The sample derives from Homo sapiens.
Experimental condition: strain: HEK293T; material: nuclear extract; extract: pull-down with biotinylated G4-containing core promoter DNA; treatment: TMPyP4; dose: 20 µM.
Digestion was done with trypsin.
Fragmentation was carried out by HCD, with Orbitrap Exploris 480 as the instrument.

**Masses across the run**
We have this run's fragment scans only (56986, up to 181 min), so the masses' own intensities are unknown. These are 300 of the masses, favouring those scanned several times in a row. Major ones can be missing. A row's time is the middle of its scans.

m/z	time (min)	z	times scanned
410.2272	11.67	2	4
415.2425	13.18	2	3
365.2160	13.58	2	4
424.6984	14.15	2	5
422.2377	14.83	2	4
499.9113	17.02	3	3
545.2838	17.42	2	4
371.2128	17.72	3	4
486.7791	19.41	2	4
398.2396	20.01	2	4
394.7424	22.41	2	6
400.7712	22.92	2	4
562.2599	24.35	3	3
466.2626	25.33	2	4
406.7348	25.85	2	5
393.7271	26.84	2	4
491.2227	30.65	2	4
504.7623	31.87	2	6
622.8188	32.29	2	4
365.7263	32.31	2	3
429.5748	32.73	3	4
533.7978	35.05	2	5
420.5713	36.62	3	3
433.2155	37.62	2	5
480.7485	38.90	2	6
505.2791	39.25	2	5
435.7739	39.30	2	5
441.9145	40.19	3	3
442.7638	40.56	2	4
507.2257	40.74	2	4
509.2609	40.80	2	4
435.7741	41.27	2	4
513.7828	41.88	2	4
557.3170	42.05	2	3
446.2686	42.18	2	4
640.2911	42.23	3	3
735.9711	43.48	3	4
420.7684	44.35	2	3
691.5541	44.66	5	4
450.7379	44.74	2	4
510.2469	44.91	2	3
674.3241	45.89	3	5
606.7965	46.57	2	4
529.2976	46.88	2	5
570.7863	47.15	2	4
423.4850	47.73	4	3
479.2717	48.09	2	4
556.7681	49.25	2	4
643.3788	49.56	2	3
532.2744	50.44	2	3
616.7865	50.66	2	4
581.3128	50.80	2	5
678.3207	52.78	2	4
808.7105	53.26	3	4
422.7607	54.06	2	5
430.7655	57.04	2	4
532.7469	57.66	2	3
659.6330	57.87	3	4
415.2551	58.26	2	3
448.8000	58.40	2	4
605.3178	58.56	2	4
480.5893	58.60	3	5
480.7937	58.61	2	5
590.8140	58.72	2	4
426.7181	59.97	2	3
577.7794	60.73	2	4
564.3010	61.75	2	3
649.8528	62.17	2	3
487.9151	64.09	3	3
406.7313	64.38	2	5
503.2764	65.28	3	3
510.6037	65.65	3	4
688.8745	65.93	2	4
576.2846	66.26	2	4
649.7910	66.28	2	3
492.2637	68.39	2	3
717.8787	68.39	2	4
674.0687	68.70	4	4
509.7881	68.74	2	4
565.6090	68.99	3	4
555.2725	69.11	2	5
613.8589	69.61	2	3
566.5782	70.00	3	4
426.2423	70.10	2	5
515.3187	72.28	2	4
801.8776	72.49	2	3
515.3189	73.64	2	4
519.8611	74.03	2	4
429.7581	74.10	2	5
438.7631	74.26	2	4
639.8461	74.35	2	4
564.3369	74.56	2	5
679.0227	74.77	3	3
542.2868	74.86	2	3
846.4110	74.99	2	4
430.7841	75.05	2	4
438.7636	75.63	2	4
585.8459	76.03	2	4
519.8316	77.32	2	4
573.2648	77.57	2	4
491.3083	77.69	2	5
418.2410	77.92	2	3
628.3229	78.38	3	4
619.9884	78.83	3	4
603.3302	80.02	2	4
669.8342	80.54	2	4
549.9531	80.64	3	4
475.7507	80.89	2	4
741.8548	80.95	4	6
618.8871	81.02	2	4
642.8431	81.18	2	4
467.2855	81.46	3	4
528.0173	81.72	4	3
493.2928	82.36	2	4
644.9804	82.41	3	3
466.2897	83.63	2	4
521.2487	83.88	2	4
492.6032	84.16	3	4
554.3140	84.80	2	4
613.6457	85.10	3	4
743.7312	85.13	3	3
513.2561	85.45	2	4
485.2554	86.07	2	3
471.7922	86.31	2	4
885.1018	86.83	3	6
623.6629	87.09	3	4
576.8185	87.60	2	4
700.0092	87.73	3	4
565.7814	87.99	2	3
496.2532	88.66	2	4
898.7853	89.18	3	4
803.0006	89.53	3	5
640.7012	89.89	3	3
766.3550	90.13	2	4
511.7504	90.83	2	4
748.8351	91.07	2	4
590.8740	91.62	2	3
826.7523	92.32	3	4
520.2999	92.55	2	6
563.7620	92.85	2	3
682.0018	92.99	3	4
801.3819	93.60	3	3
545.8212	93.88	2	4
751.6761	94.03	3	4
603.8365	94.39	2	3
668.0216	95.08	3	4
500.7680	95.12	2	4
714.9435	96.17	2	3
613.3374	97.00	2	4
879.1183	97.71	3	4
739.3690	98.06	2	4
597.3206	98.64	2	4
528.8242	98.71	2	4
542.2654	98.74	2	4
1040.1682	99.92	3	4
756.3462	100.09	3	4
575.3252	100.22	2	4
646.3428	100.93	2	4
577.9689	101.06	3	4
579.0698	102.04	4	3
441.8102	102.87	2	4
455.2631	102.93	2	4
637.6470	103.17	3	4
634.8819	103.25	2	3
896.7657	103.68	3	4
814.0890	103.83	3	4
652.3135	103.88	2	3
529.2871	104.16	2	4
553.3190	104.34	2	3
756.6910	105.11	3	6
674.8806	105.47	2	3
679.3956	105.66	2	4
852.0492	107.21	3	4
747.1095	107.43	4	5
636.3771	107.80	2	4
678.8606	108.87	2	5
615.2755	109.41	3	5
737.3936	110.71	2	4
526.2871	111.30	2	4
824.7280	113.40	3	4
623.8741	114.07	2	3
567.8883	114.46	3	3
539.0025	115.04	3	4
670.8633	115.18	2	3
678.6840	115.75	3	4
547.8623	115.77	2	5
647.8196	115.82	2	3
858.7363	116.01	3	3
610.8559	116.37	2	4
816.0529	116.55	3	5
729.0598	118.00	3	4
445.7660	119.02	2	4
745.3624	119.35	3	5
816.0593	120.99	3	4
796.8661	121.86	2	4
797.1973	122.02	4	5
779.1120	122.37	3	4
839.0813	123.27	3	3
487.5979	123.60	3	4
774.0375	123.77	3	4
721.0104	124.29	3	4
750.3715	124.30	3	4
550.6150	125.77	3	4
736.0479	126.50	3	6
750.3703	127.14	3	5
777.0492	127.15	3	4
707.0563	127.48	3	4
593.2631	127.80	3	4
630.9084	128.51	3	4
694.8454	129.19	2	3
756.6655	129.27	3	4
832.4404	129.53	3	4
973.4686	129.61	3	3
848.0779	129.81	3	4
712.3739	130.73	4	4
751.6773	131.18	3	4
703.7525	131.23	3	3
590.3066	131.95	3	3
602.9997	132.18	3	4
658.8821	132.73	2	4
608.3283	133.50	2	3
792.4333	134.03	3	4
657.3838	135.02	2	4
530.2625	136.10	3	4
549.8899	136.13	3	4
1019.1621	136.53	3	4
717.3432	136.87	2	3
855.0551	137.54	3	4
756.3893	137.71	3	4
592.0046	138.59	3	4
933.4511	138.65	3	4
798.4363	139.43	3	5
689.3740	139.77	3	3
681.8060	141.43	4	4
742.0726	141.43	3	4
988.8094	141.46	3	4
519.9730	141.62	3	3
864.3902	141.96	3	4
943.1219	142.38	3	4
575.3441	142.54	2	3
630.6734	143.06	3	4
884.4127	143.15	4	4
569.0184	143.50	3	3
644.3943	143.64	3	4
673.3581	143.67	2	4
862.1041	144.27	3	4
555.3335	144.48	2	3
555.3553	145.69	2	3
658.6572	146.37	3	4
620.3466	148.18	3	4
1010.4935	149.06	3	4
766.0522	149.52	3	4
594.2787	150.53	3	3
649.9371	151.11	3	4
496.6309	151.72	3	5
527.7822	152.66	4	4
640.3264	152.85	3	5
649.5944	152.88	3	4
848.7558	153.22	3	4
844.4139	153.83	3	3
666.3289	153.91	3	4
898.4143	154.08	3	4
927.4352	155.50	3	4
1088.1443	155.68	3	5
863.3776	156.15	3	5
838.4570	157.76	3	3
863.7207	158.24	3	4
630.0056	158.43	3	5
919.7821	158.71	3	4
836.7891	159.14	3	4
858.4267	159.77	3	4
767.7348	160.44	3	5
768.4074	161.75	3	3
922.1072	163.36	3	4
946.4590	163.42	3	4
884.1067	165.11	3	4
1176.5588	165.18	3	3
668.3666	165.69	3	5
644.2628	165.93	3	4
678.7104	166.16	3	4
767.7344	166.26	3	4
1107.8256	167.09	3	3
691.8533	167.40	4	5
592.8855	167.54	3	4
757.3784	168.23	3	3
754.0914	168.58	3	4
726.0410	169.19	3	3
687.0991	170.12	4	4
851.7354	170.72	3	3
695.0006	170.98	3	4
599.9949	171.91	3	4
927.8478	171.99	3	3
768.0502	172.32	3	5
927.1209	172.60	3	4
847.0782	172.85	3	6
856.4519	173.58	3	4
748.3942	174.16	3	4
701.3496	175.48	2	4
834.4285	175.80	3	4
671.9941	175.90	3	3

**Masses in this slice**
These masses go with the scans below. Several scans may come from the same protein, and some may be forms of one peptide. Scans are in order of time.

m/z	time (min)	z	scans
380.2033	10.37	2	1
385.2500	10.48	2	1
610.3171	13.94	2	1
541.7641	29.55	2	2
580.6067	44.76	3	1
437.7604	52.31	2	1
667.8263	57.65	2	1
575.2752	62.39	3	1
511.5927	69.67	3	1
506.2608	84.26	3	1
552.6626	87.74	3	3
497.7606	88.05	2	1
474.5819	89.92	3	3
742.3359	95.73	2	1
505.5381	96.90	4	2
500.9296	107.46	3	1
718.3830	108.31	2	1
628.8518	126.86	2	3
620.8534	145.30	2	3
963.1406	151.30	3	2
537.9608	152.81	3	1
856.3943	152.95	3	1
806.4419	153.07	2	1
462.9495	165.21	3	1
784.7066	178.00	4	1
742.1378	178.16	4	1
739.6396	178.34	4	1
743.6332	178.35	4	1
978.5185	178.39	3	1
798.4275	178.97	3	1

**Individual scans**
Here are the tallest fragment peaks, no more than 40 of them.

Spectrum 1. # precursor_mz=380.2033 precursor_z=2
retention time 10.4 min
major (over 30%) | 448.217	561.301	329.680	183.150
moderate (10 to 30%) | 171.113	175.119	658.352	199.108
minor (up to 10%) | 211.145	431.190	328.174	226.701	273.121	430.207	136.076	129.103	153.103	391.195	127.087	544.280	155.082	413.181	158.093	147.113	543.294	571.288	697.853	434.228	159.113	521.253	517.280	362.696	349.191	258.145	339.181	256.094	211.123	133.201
First choice: TPIGTDR, very high, 99%
Protein: Tyrosine-protein kinase BAZ1B (BAZ1B, Q9UIG0)
Fragment matches: {"448.217": "y4", "561.301": "y5", "329.680": "y6 2+", "183.150": "int. PI-CO", "171.113": "a2", "175.119": "y1", "658.352": "y6", "199.108": "b2", "211.145": "int. PI", "431.190": "y4-NH3", "273.121": "y2-NH3", "430.207": "y4-H2O", "391.195": "y3", "158.093": "y1-NH3", "543.294": "y5-H2O"}

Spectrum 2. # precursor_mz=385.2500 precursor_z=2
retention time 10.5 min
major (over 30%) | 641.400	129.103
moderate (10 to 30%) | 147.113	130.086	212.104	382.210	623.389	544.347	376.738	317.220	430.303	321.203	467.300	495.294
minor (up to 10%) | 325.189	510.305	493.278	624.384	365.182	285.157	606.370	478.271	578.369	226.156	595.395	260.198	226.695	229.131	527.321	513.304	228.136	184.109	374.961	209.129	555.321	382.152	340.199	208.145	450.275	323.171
First choice: KPNLGLK, very high, 99%
Protein: Tyrosine-protein kinase BAZ1B (BAZ1B, Q9UIG0)
Fragment matches: {"641.400": "y6", "129.103": "y1-H2O", "147.113": "y1", "130.086": "y1-NH3", "212.104": "int. PN", "382.210": "int. PNLG", "623.389": "b6", "544.347": "y5", "376.738": "prec-NH3 2+", "317.220": "y3", "430.303": "y4", "321.203": "y6 2+", "495.294": "int. PNLGL", "325.189": "int. PNL", "510.305": "b5", "493.278": "b5-NH3", "285.157": "int. NLG", "226.156": "b2", "595.395": "a6", "260.198": "y2", "527.321": "y5-NH3", "228.136": "int. NL", "184.109": "int. PN-CO", "209.129": "b2-NH3", "340.199": "b3", "208.145": "b2-H2O", "323.171": "b3-NH3"}

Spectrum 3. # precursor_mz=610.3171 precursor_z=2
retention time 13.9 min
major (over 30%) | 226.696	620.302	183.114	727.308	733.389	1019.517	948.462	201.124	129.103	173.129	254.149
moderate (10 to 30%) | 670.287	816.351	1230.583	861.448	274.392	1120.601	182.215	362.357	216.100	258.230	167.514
First choice: VTASQLSASNNK, high, 90%
Protein: Serine/threonine-protein kinase MRCK alpha (CDC42BPA, Q5VT25)
Fragment matches: {"620.302": "y6", "183.114": "b2-H2O", "733.389": "y7", "1019.517": "y10", "201.124": "b2", "129.103": "y1-H2O", "173.129": "a2", "254.149": "b3-H2O", "861.448": "y8", "216.100": "int. SQ"}

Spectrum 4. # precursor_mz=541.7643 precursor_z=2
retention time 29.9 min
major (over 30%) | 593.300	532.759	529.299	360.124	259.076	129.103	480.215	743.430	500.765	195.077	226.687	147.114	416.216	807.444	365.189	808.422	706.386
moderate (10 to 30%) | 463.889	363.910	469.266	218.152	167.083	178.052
First choice: QM(ox)TLLDM(ox)AK, very high, 99%
Protein: Tyrosine-protein kinase BAZ1B (BAZ1B, Q9UIG0)
Fragment matches: {"593.300": "y5", "532.759": "prec-H2O 2+", "529.299": "y5-CH4SO", "360.124": "b3-NH3", "259.076": "b2-NH3", "129.103": "y1-H2O", "480.215": "y4", "147.114": "y1", "416.216": "y4-CH4SO", "365.189": "y3", "706.386": "y6", "218.152": "y2"}

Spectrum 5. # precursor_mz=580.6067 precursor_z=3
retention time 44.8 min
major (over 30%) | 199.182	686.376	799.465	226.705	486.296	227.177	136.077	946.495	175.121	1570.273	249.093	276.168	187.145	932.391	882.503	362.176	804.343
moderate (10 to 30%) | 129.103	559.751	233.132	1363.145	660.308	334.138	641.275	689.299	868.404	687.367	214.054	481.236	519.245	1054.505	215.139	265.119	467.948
First choice: ILMTYSVQDHM(ox)ETR, very high, 99%
Protein: Tyrosine-protein kinase BAZ1B (BAZ1B, Q9UIG0)
Fragment matches: {"199.182": "a2", "227.177": "b2", "136.077": "imm(Y)", "175.121": "y1", "276.168": "y2", "932.391": "y7", "804.343": "y6", "559.751": "y9 2+", "641.275": "y10 2+", "689.299": "y5"}

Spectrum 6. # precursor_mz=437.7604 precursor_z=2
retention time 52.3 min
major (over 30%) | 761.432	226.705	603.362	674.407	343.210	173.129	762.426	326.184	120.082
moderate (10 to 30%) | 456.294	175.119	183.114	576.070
First choice: ISAFLPAR, low, 50%; LSAFLPAR, low, 50%
Protein: BAH and coiled-coil domain-containing protein 1 (BAHCC1, Q9P281) (or a close relative)
Fragment matches for the leading candidate: {"761.432": "y7", "603.362": "y5", "674.407": "y6", "343.210": "y3", "173.129": "a2", "326.184": "y3-NH3", "120.082": "imm(F)", "456.294": "y4", "175.119": "y1", "183.114": "b2-H2O"}

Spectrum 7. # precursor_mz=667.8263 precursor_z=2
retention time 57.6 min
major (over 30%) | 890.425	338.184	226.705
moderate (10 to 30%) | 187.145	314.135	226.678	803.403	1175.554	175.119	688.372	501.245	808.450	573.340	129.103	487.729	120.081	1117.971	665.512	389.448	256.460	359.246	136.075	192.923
First choice: ETTISDDVDIAR, very high, 99%
Protein: Nuclear pore complex protein Nup160 (NUP160, Q12769)
Fragment matches: {"890.425": "y8", "314.135": "b3-H2O", "803.403": "y7", "175.119": "y1", "688.372": "y6", "573.340": "y5", "359.246": "y3"}

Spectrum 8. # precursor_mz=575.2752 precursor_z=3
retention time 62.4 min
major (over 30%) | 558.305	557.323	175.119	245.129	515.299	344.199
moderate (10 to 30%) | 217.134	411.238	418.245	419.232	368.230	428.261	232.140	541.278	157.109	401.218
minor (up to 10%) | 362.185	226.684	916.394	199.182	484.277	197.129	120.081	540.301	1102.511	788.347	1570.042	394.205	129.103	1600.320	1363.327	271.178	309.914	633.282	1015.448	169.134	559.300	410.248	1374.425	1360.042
Against scan 5, this peptide measures about 15.99 Da lighter. Recurring here: that scan's y1. Shifted by that mass, divided by the ion's charge: that scan's y6 to 788.347, y7 to 916.394, y10 2+ to 633.282.
First choice: ILMTYSVQDHMETR, high, 90%
Protein: Tyrosine-protein kinase BAZ1B (BAZ1B, Q9UIG0)
Fragment matches: {"175.119": "y1", "157.109": "y1-H2O", "916.394": "y7", "199.182": "a2", "1102.511": "y9", "788.347": "y6", "633.282": "y10 2+", "1015.448": "y8"}

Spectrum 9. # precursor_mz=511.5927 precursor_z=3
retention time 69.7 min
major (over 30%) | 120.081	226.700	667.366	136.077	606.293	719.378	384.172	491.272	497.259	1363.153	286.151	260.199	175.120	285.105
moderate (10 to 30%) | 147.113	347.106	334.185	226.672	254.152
First choice: M(ox)HVLLGM(ox)LDAC(cam)IK, very high, 99%
Protein: Tyrosine-protein kinase BAZ1B (BAZ1B, Q9UIG0)
Fragment matches: {"667.366": "b6", "606.293": "y5", "719.378": "y6", "384.172": "b3", "491.272": "y4", "497.259": "b4", "260.199": "y2", "285.105": "b2", "147.113": "y1", "347.106": "int. DAC(cam)", "334.185": "b6 2+"}

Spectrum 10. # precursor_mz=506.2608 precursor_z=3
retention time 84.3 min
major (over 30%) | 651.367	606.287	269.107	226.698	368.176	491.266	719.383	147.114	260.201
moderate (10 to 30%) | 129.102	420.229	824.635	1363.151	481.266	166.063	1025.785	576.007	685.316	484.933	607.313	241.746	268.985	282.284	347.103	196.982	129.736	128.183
Compared with scan 9, this peptide measures about 16.00 Da lighter. Shared peaks include that scan's y1, y2, y4, y5 and y6. Moved by the same mass: that scan's b2 to 269.107, b3 to 368.176, b4 to 481.266, b6 to 651.367.
First choice: MHVLLGM(ox)LDAC(cam)IK, very high, 99%
Protein: Tyrosine-protein kinase BAZ1B (BAZ1B, Q9UIG0)
Fragment matches: {"651.367": "b6", "606.287": "y5", "269.107": "b2", "368.176": "b3", "491.266": "y4", "719.383": "y6", "147.114": "y1", "260.201": "y2", "129.102": "y1-H2O", "420.229": "y3", "481.266": "b4", "484.933": "prec-CH4SO 3+", "347.103": "int. DAC(cam)"}

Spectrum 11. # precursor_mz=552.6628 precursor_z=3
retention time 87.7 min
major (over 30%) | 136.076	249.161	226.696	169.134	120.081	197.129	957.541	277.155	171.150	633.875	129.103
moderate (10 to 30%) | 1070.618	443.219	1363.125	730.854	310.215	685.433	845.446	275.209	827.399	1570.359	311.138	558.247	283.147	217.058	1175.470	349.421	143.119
First choice: IYLPVIGQSPVVDKK, high, 90%
Protein: U3 small nucleolar RNA-associated protein 15 homolog (UTP15, Q8TED0)
Fragment matches: {"136.076": "imm(Y)", "249.161": "a2", "957.541": "y9", "277.155": "b2", "633.875": "y12 2+", "129.103": "y1-H2O", "1070.618": "y10", "310.215": "int. LPV", "685.433": "y6", "275.209": "y2"}

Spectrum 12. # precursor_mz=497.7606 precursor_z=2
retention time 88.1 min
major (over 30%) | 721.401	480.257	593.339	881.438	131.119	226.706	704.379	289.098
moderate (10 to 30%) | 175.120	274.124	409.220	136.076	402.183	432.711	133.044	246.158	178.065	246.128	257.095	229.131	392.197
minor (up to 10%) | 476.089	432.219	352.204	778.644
First choice: IC(cam)QIAYAR, very high, 99%
Protein: Large ribosomal subunit protein uL18 (RPL5, P46777)
Fragment matches: {"721.401": "y6", "480.257": "y4", "593.339": "y5", "881.438": "y7", "704.379": "y6-NH3", "289.098": "int. C(cam)Q", "175.120": "y1", "274.124": "b2", "409.220": "y3", "136.076": "imm(Y)", "402.183": "b3", "432.711": "y7-NH3 2+", "133.044": "imm(C(cam))", "246.158": "y2", "246.128": "a2", "229.131": "y2-NH3", "392.197": "y3-NH3"}

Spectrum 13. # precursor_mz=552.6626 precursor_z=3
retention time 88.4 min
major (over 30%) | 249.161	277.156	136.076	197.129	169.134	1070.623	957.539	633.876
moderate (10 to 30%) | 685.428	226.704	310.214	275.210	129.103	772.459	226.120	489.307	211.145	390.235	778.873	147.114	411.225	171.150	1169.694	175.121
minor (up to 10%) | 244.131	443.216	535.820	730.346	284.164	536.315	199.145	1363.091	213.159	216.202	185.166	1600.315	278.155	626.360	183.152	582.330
The same precursor as scan 11. The peaks in common include that scan's b2, y2, y6, y9, y10 and y12 2+.
First choice: IYLPVIGQSPVVDKK, very high, 99%
Protein: U3 small nucleolar RNA-associated protein 15 homolog (UTP15, Q8TED0)
Fragment matches: {"249.161": "a2", "277.156": "b2", "136.076": "imm(Y)", "197.129": "int. PV", "169.134": "int. PV-CO", "1070.623": "y10", "957.539": "y9", "633.876": "y12 2+", "685.428": "y6", "310.214": "int. LPV", "275.210": "y2", "129.103": "y1-H2O", "772.459": "y7", "489.307": "y4", "211.145": "int. LP", "390.235": "b3", "147.114": "y1", "411.225": "int. PVVD", "171.150": "int. VV-CO", "1169.694": "y11", "244.131": "int. DK", "535.820": "y10 2+", "284.164": "int. SPV", "199.145": "int. VV", "213.159": "int. VI", "185.166": "int. VI-CO", "183.152": "int. LP-CO", "582.330": "int. PVIGQS"}

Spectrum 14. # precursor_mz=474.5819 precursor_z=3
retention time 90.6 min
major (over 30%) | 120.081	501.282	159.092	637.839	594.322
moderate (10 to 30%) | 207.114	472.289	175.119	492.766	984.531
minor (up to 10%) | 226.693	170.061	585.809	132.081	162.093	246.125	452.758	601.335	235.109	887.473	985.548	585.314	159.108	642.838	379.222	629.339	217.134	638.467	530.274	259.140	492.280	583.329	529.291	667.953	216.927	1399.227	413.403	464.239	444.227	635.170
First choice: FSWPFREPVTR, very high, 99%
Protein: Tyrosine-protein kinase BAZ1B (BAZ1B, Q9UIG0)
Fragment matches: {"120.081": "imm(F)", "501.282": "y8 2+", "159.092": "imm(W)", "637.839": "y10 2+", "594.322": "y9 2+", "207.114": "a2", "472.289": "y4", "175.119": "y1", "492.766": "y8-NH3 2+", "984.531": "y8-NH3", "585.809": "y9-NH3 2+", "452.758": "y7 2+", "601.335": "y5", "235.109": "b2", "887.473": "y7-NH3", "585.314": "y9-H2O 2+", "379.222": "y6 2+", "530.274": "int. PFRE", "259.140": "y2-NH3", "492.280": "y8-H2O 2+"}

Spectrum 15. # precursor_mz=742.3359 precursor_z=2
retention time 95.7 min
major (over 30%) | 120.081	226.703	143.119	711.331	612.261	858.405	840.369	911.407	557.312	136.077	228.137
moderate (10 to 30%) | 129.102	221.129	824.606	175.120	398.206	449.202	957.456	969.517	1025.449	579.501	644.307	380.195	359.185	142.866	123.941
First choice: (pyro)-QVFTNAEVYNC(cam)R, very high, 99%
Protein: Tyrosine-protein kinase BAZ1B (BAZ1B, Q9UIG0)
Fragment matches: {"120.081": "imm(F)", "711.331": "y5", "612.261": "y4", "840.369": "y6", "911.407": "y7", "136.077": "imm(Y)", "175.120": "y1", "1025.449": "y8", "644.307": "b6"}

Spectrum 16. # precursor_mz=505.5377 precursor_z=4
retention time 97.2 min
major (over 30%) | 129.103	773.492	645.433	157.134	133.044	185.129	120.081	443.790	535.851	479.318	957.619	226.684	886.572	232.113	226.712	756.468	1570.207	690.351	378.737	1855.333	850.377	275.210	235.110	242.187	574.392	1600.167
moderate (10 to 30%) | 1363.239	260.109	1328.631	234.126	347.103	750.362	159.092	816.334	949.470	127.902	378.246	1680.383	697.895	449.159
First choice: LKDFGEC(cam)VIALQASVIKK, very high, 99%
Protein: Tyrosine-protein kinase BAZ1B (BAZ1B, Q9UIG0)
Fragment matches: {"129.103": "y1-H2O", "773.492": "y7", "645.433": "y6", "157.134": "int. IA-CO", "133.044": "imm(C(cam))", "185.129": "int. IA", "120.081": "imm(F)", "443.790": "y8 2+", "535.851": "y10 2+", "957.619": "y9", "886.572": "y8", "232.113": "int. C(cam)V-CO", "756.468": "y7-NH3", "690.351": "b6", "378.737": "y7-NH3 2+", "850.377": "b7", "275.210": "y2", "242.187": "b2", "574.392": "y5", "260.109": "int. C(cam)V", "347.103": "int. GEC(cam)", "378.246": "y7-H2O 2+"}

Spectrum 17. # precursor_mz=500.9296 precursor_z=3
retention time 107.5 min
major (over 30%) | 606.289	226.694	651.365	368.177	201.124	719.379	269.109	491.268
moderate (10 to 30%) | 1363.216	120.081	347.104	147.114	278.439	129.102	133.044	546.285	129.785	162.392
Relative to scan 10, this peptide measures about 15.99 Da lighter. Shared peaks include that scan's b2, b3, b6, y1, y4, y5 and y6.
First choice: MHVLLGMLDAC(cam)IK, very high, 99%
Protein: Tyrosine-protein kinase BAZ1B (BAZ1B, Q9UIG0)
Fragment matches: {"606.289": "y5", "651.365": "b6", "368.177": "b3", "719.379": "y6", "269.109": "b2", "491.268": "y4", "347.104": "int. DAC(cam)", "147.114": "y1", "129.102": "y1-H2O", "133.044": "imm(C(cam))"}

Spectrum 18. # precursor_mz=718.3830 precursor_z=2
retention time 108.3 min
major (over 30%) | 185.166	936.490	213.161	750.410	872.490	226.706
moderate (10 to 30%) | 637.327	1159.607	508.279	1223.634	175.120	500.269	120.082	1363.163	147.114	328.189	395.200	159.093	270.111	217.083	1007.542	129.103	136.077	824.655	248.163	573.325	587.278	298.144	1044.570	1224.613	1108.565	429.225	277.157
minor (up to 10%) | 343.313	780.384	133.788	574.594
First choice: LVDTAWLEIM(ox)TK, high, 90%
Protein: Tyrosine-protein kinase BAZ1B (BAZ1B, Q9UIG0)
Fragment matches: {"185.166": "a2", "936.490": "y7", "213.161": "b2", "750.410": "y6", "872.490": "y7-CH4SO", "637.327": "y5", "1159.607": "y10-CH4SO", "508.279": "y4", "500.269": "b5", "147.114": "y1", "328.189": "b3", "395.200": "y3", "159.093": "imm(W)", "217.083": "int. DT", "1007.542": "y8", "129.103": "y1-H2O", "248.163": "y2", "573.325": "y5-CH4SO", "1108.565": "y9"}

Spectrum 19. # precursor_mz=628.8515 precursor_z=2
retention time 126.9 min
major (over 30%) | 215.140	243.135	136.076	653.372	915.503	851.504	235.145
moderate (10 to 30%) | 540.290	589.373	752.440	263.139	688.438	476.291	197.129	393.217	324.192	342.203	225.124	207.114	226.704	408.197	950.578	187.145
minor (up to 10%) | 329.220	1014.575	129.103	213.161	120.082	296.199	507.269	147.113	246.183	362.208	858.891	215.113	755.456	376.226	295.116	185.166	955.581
First choice: ELVYVLFM(ox)VK, very high, 99%
Protein: DNA-directed RNA polymerase, mitochondrial (POLRMT, O00411)
Fragment matches: {"215.140": "a2", "243.135": "b2", "136.076": "imm(Y)", "653.372": "y5", "915.503": "y7", "851.504": "y7-CH4SO", "235.145": "int. VY-CO", "540.290": "y4", "589.373": "y5-CH4SO", "752.440": "y6", "263.139": "int. VY", "688.438": "y6-CH4SO", "476.291": "y4-CH4SO", "393.217": "y3", "324.192": "b3-H2O", "342.203": "b3", "225.124": "b2-H2O", "408.197": "int. LFM(ox)", "950.578": "y8-CH4SO", "329.220": "y3-CH4SO", "1014.575": "y8", "129.103": "y1-H2O", "213.161": "int. LV", "120.082": "imm(F)", "507.269": "int. VLFM(ox)", "147.113": "y1", "246.183": "y2", "362.208": "int. VYV", "376.226": "int. LVY", "185.166": "int. LV-CO"}

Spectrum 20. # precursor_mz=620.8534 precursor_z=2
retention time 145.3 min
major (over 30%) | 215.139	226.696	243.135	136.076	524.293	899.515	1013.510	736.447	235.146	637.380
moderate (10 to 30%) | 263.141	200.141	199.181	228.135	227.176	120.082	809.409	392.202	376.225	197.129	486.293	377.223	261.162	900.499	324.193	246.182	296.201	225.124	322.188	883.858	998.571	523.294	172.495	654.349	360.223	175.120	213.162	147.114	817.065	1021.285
Compared with scan 19, the neutral mass is about 16.00 Da lighter. Recurring here: scan 19's b2, y1 and y2. Moved by the same mass: scan 19's y3 to 377.223, y4 to 524.293, y5 to 637.380, y6 to 736.447, y7 to 899.515.
First choice: ELVYVLFMVK, very high, 99%
Protein: DNA-directed RNA polymerase, mitochondrial (POLRMT, O00411)
Fragment matches: {"215.139": "a2", "243.135": "b2", "136.076": "imm(Y)", "524.293": "y4", "899.515": "y7", "736.447": "y6", "235.146": "int. VY-CO", "637.380": "y5", "263.141": "int. VY", "120.082": "imm(F)", "392.202": "int. LFM", "376.225": "int. LVY", "377.223": "y3", "261.162": "int. LF", "324.193": "b3-H2O", "246.182": "y2", "225.124": "b2-H2O", "998.571": "y8", "523.294": "int. YVLF", "213.162": "int. LV", "147.114": "y1"}

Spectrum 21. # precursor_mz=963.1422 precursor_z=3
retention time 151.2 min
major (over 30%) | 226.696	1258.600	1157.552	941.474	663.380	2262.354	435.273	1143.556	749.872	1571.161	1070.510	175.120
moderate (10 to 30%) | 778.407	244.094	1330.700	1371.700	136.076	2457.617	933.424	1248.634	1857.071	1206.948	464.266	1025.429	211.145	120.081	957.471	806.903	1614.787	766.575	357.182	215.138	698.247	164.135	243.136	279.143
First choice: QTYGNTREPLLENLTSEYDLDLFR, high, 90%
Protein: Histone acetyltransferase KAT7 (KAT7, O95251)
Fragment matches: {"1258.600": "y10", "1157.552": "y9", "941.474": "y7", "663.380": "y5", "435.273": "y3", "1143.556": "b10-NH3", "749.872": "b13-H2O 2+", "1070.510": "y8", "175.120": "y1", "778.407": "y6", "244.094": "int. EN", "1371.700": "y11", "136.076": "imm(Y)", "933.424": "b8-NH3", "211.145": "int. PL", "120.081": "imm(F)", "957.471": "prec-NH3 3+", "806.903": "b14-NH3 2+", "1614.787": "y13", "215.138": "int. LT", "243.136": "int. LE"}

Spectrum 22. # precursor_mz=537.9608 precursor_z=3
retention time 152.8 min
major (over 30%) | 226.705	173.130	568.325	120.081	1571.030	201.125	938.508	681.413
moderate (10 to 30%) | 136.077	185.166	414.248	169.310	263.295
First choice: TVSSSVIEQLFFVR, high, 90%
Protein: COUP transcription factor 2 (NR2F2, P24468) (or a close relative)
Fragment matches: {"173.130": "a2", "568.325": "y4", "120.081": "imm(F)", "201.125": "b2", "938.508": "y7", "681.413": "y5"}

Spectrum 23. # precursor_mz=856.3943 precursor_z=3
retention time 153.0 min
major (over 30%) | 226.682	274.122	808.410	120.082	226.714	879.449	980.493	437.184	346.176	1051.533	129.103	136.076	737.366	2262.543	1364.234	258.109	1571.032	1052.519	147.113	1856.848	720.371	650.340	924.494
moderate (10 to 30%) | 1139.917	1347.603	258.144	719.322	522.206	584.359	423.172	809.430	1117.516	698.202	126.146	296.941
First choice: none found

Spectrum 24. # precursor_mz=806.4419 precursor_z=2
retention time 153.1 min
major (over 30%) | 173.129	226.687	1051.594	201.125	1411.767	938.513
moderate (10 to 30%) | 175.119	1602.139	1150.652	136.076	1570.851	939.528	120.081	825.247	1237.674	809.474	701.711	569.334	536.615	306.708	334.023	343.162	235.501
First choice: TVSSSVIEQLFFVR, very high, 99%
Protein: COUP transcription factor 2 (NR2F2, P24468) (or a close relative)
Fragment matches: {"173.129": "a2", "1051.594": "y8", "201.125": "b2", "1411.767": "y12", "938.513": "y7", "175.119": "y1", "1150.652": "y9", "120.081": "imm(F)", "1237.674": "y10", "809.474": "y6"}

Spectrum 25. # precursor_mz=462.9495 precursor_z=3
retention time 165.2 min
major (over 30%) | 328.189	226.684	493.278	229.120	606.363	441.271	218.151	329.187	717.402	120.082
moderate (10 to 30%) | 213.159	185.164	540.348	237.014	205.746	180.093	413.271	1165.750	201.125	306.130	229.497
First choice: VLDLVLQLFQAK, very high, 99%
Protein: DNA-directed RNA polymerase, mitochondrial (POLRMT, O00411)
Fragment matches: {"328.189": "b3", "493.278": "y4", "229.120": "int. LD", "606.363": "y5", "441.271": "b4", "218.151": "y2", "329.187": "y3-NH3", "717.402": "y6-NH3", "120.082": "imm(F)", "213.159": "b2", "185.164": "a2", "540.348": "b5", "201.125": "y2-NH3"}

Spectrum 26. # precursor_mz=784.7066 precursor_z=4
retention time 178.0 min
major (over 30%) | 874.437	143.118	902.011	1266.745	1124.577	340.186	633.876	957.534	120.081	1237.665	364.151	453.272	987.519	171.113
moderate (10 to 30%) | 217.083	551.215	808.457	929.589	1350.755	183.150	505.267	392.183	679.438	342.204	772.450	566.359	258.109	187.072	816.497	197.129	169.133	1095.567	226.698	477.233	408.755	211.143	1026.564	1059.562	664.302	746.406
Compared with scan 13, the neutral mass is about 1479.83 Da heavier. Recurring here: that scan's y7, y9 and y12 2+.
First choice: FAPVLINAAEIIIDIYLPVIGQSPVVDKK, low, 60%
Protein: U3 small nucleolar RNA-associated protein 15 homolog (UTP15, Q8TED0), if the peptide is right
Fragment matches: {"1266.745": "y12", "633.876": "y12 2+", "957.534": "y9", "120.081": "imm(F)", "772.450": "y7", "1026.564": "b10"}

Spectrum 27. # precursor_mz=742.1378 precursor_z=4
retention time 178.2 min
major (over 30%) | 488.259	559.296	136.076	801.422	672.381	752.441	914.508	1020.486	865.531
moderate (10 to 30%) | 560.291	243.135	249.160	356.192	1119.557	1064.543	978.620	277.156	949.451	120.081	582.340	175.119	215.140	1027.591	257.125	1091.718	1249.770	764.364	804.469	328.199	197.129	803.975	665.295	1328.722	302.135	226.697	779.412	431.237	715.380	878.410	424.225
First choice: VGAGAPVYM(diox)AAVLEYLTAEILELAGNAAR, high, 90%
Protein: Histone H2A type 2-A (H2AC18, Q6FI13) (or a close relative)
Fragment matches: {"488.259": "y5", "559.296": "y6", "136.076": "imm(Y)", "801.422": "y8", "672.381": "y7", "914.508": "y9", "1020.486": "b11", "243.135": "int. LE", "249.160": "int. YL-CO", "356.192": "b5", "1119.557": "b12", "277.156": "int. YL", "949.451": "b10", "175.119": "y1", "215.140": "int. LT", "1027.591": "y10", "257.125": "int. NAA", "328.199": "a5", "197.129": "int. PV", "665.295": "int. PVYM(diox)AA", "1328.722": "y13", "302.135": "int. TAE", "431.237": "y4", "715.380": "b8", "878.410": "b9"}

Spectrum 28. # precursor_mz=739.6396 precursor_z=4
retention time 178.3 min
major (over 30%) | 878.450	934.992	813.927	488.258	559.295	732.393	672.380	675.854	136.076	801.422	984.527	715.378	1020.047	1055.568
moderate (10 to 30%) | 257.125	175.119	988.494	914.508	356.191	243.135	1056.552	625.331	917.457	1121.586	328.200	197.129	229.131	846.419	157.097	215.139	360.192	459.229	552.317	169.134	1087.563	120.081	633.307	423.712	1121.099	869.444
First choice: unknown

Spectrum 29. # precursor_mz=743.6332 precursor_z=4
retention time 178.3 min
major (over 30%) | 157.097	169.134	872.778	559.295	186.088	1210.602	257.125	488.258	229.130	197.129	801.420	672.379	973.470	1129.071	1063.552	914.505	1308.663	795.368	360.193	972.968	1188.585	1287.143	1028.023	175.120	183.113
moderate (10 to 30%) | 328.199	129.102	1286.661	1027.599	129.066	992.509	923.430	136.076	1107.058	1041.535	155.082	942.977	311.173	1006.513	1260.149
Relative to scan 27, the neutral mass is about 5.98 Da heavier. The peaks in common include scan 27's y1, y5, y6, y7, y8, y9 and y10.
First choice: VGAGAPVYMAAVLEYLTAEILELAGNAAR plus a potassium ion in place of a proton (+37.956 Da), site not determined, high, 90%
Protein: Histone H2A type 2-A (H2AC18, Q6FI13) (or a close relative)
Fragment matches: {"157.097": "b2", "169.134": "int. PV-CO", "559.295": "y6", "186.088": "int. NA", "1210.602": "y22 2+", "257.125": "int. NAA", "488.258": "y5", "229.130": "y2-NH3", "197.129": "int. PV", "801.420": "y8", "672.379": "y7", "1129.071": "y21 2+", "1063.552": "y20 2+", "914.505": "y9", "1308.663": "y24 2+", "360.193": "int. PVY", "1028.023": "y19 2+", "175.120": "y1", "129.102": "a2", "1027.599": "y10", "129.066": "int. GA", "992.509": "y18 2+", "136.076": "imm(Y)", "942.977": "y17 2+"}

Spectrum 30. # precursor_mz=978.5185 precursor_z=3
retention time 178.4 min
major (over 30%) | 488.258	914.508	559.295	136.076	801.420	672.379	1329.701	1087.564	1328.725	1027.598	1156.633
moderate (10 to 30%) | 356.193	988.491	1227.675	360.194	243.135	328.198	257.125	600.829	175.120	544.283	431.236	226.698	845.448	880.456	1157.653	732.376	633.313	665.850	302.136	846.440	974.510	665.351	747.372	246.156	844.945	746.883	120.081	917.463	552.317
Compared with scan 27, the neutral mass is about 31.99 Da lighter. The peaks in common include that scan's y4, y5, y6, y7, y8, y9, y10 and y13. Moved by the same mass: scan 27's b10 to 917.463, b11 to 988.491, b12 to 1087.564.
First choice: VGAGAPVYMAAVLEYLTAEILELAGNAAR, very high, 99%
Protein: Histone H2A type 2-A (H2AC18, Q6FI13) (or a close relative)
Fragment matches: {"488.258": "y5", "914.508": "y9", "559.295": "y6", "136.076": "imm(Y)", "801.420": "y8", "672.379": "y7", "1329.701": "b14", "1087.564": "b12", "1328.725": "y13", "1027.598": "y10", "1156.633": "y11", "356.193": "b5", "988.491": "b11", "1227.675": "y12", "360.194": "int. PVY", "243.135": "int. LE", "328.198": "a5", "257.125": "int. NAA", "175.120": "y1", "431.236": "y4", "302.136": "int. TAE", "246.156": "y2", "917.463": "b10", "552.317": "b7"}

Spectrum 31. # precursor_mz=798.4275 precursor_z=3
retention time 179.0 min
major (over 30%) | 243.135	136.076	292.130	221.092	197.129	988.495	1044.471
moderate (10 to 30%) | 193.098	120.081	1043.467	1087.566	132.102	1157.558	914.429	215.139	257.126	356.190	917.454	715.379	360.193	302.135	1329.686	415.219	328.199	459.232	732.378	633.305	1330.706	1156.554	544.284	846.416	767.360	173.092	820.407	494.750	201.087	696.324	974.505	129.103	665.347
Against scan 30, this peptide measures about 540.27 Da lighter. The peaks in common include that scan's b5, b10, b11, b12 and b14. Moved by the same mass: that scan's y7 to 132.102 (y1 here).
First choice: VGAGAPVYMAAVLEYLTAEILEL, high, 90%
Protein: Histone H2A type 2-A (H2AC18, Q6FI13) (or a close relative)
Fragment matches: {"243.135": "y2-H2O", "136.076": "imm(Y)", "988.495": "b11", "1087.566": "b12", "132.102": "y1", "257.126": "int. GAGA", "356.190": "b5", "917.454": "b10", "715.379": "b8", "360.193": "int. PVY", "302.135": "int. TAE", "1329.686": "b14", "415.219": "int. LTAE", "328.199": "a5", "633.305": "int. PVYMAA", "846.416": "b9", "129.103": "a2"}

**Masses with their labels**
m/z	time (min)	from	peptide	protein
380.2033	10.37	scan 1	TPIGTDR	BAZ1B
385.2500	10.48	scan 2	KPNLGLK	BAZ1B
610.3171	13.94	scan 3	VTASQLSASNNK	CDC42BPA
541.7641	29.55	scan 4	QM(ox)TLLDM(ox)AK	BAZ1B
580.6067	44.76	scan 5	ILMTYSVQDHM(ox)ETR	BAZ1B
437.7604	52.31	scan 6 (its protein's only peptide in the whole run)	ISAFLPAR (I or L uncertain)	BAHCC1 (or a close relative) (rests on one peptide)
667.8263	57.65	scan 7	ETTISDDVDIAR	NUP160
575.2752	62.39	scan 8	ILMTYSVQDHMETR	BAZ1B
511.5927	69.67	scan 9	M(ox)HVLLGM(ox)LDAC(cam)IK	BAZ1B
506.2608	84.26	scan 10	MHVLLGM(ox)LDAC(cam)IK	BAZ1B
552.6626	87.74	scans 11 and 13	IYLPVIGQSPVVDKK	UTP15
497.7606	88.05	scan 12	IC(cam)QIAYAR	RPL5
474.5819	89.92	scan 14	FSWPFREPVTR	BAZ1B
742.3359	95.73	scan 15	(pyro)-QVFTNAEVYNC(cam)R	BAZ1B
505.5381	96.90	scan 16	LKDFGEC(cam)VIALQASVIKK	BAZ1B
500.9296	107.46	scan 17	MHVLLGMLDAC(cam)IK	BAZ1B
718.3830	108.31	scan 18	LVDTAWLEIM(ox)TK	BAZ1B
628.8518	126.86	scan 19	ELVYVLFM(ox)VK	POLRMT
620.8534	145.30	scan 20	ELVYVLFMVK	POLRMT
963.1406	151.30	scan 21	QTYGNTREPLLENLTSEYDLDLFR	KAT7
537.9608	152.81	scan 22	TVSSSVIEQLFFVR	NR2F2 (or a close relative)
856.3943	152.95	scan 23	not assigned	-
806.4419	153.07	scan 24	TVSSSVIEQLFFVR	NR2F2 (or a close relative)
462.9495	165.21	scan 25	VLDLVLQLFQAK	POLRMT
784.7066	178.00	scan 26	FAPVLINAAEIIIDIYLPVIGQSPVVDKK (uncertain)	UTP15, if the peptide is right
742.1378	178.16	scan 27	VGAGAPVYM(diox)AAVLEYLTAEILELAGNAAR	H2AC18 (or a close relative)
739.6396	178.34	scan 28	not assigned	-
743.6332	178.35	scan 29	VGAGAPVYMAAVLEYLTAEILELAGNAAR and a potassium ion in place of a proton (+37.956 Da), position not fixed by the fragments	H2AC18 (or a close relative)
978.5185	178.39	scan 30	VGAGAPVYMAAVLEYLTAEILELAGNAAR	H2AC18 (or a close relative)
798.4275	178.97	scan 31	VGAGAPVYMAAVLEYLTAEILEL	H2AC18 (or a close relative)

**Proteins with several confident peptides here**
- Scans 1, 2, 4, 5, 8, 9, 10, 14, 15, 16, 17 and 18: 9 peptides of Tyrosine-protein kinase BAZ1B (BAZ1B, Q9UIG0). These scans cover residues 102-113, 437-445, 756-769, 901-907, 1037-1043, 1090-1107, 1165-1177, 1360-1370 and 1410-1421 of its 1483 residues.
- Scans 19, 20 and 25: 2 peptides of DNA-directed RNA polymerase, mitochondrial (POLRMT, O00411). These scans cover residues 279-288 and 713-724 of its 1230 residues.
- Scans 27, 29, 30 and 31: 2 peptides of Histone H2A type 2-A (H2AC18, Q6FI13). These scans cover residues 44-72 of its 130 residues. Each could also come from a close relative.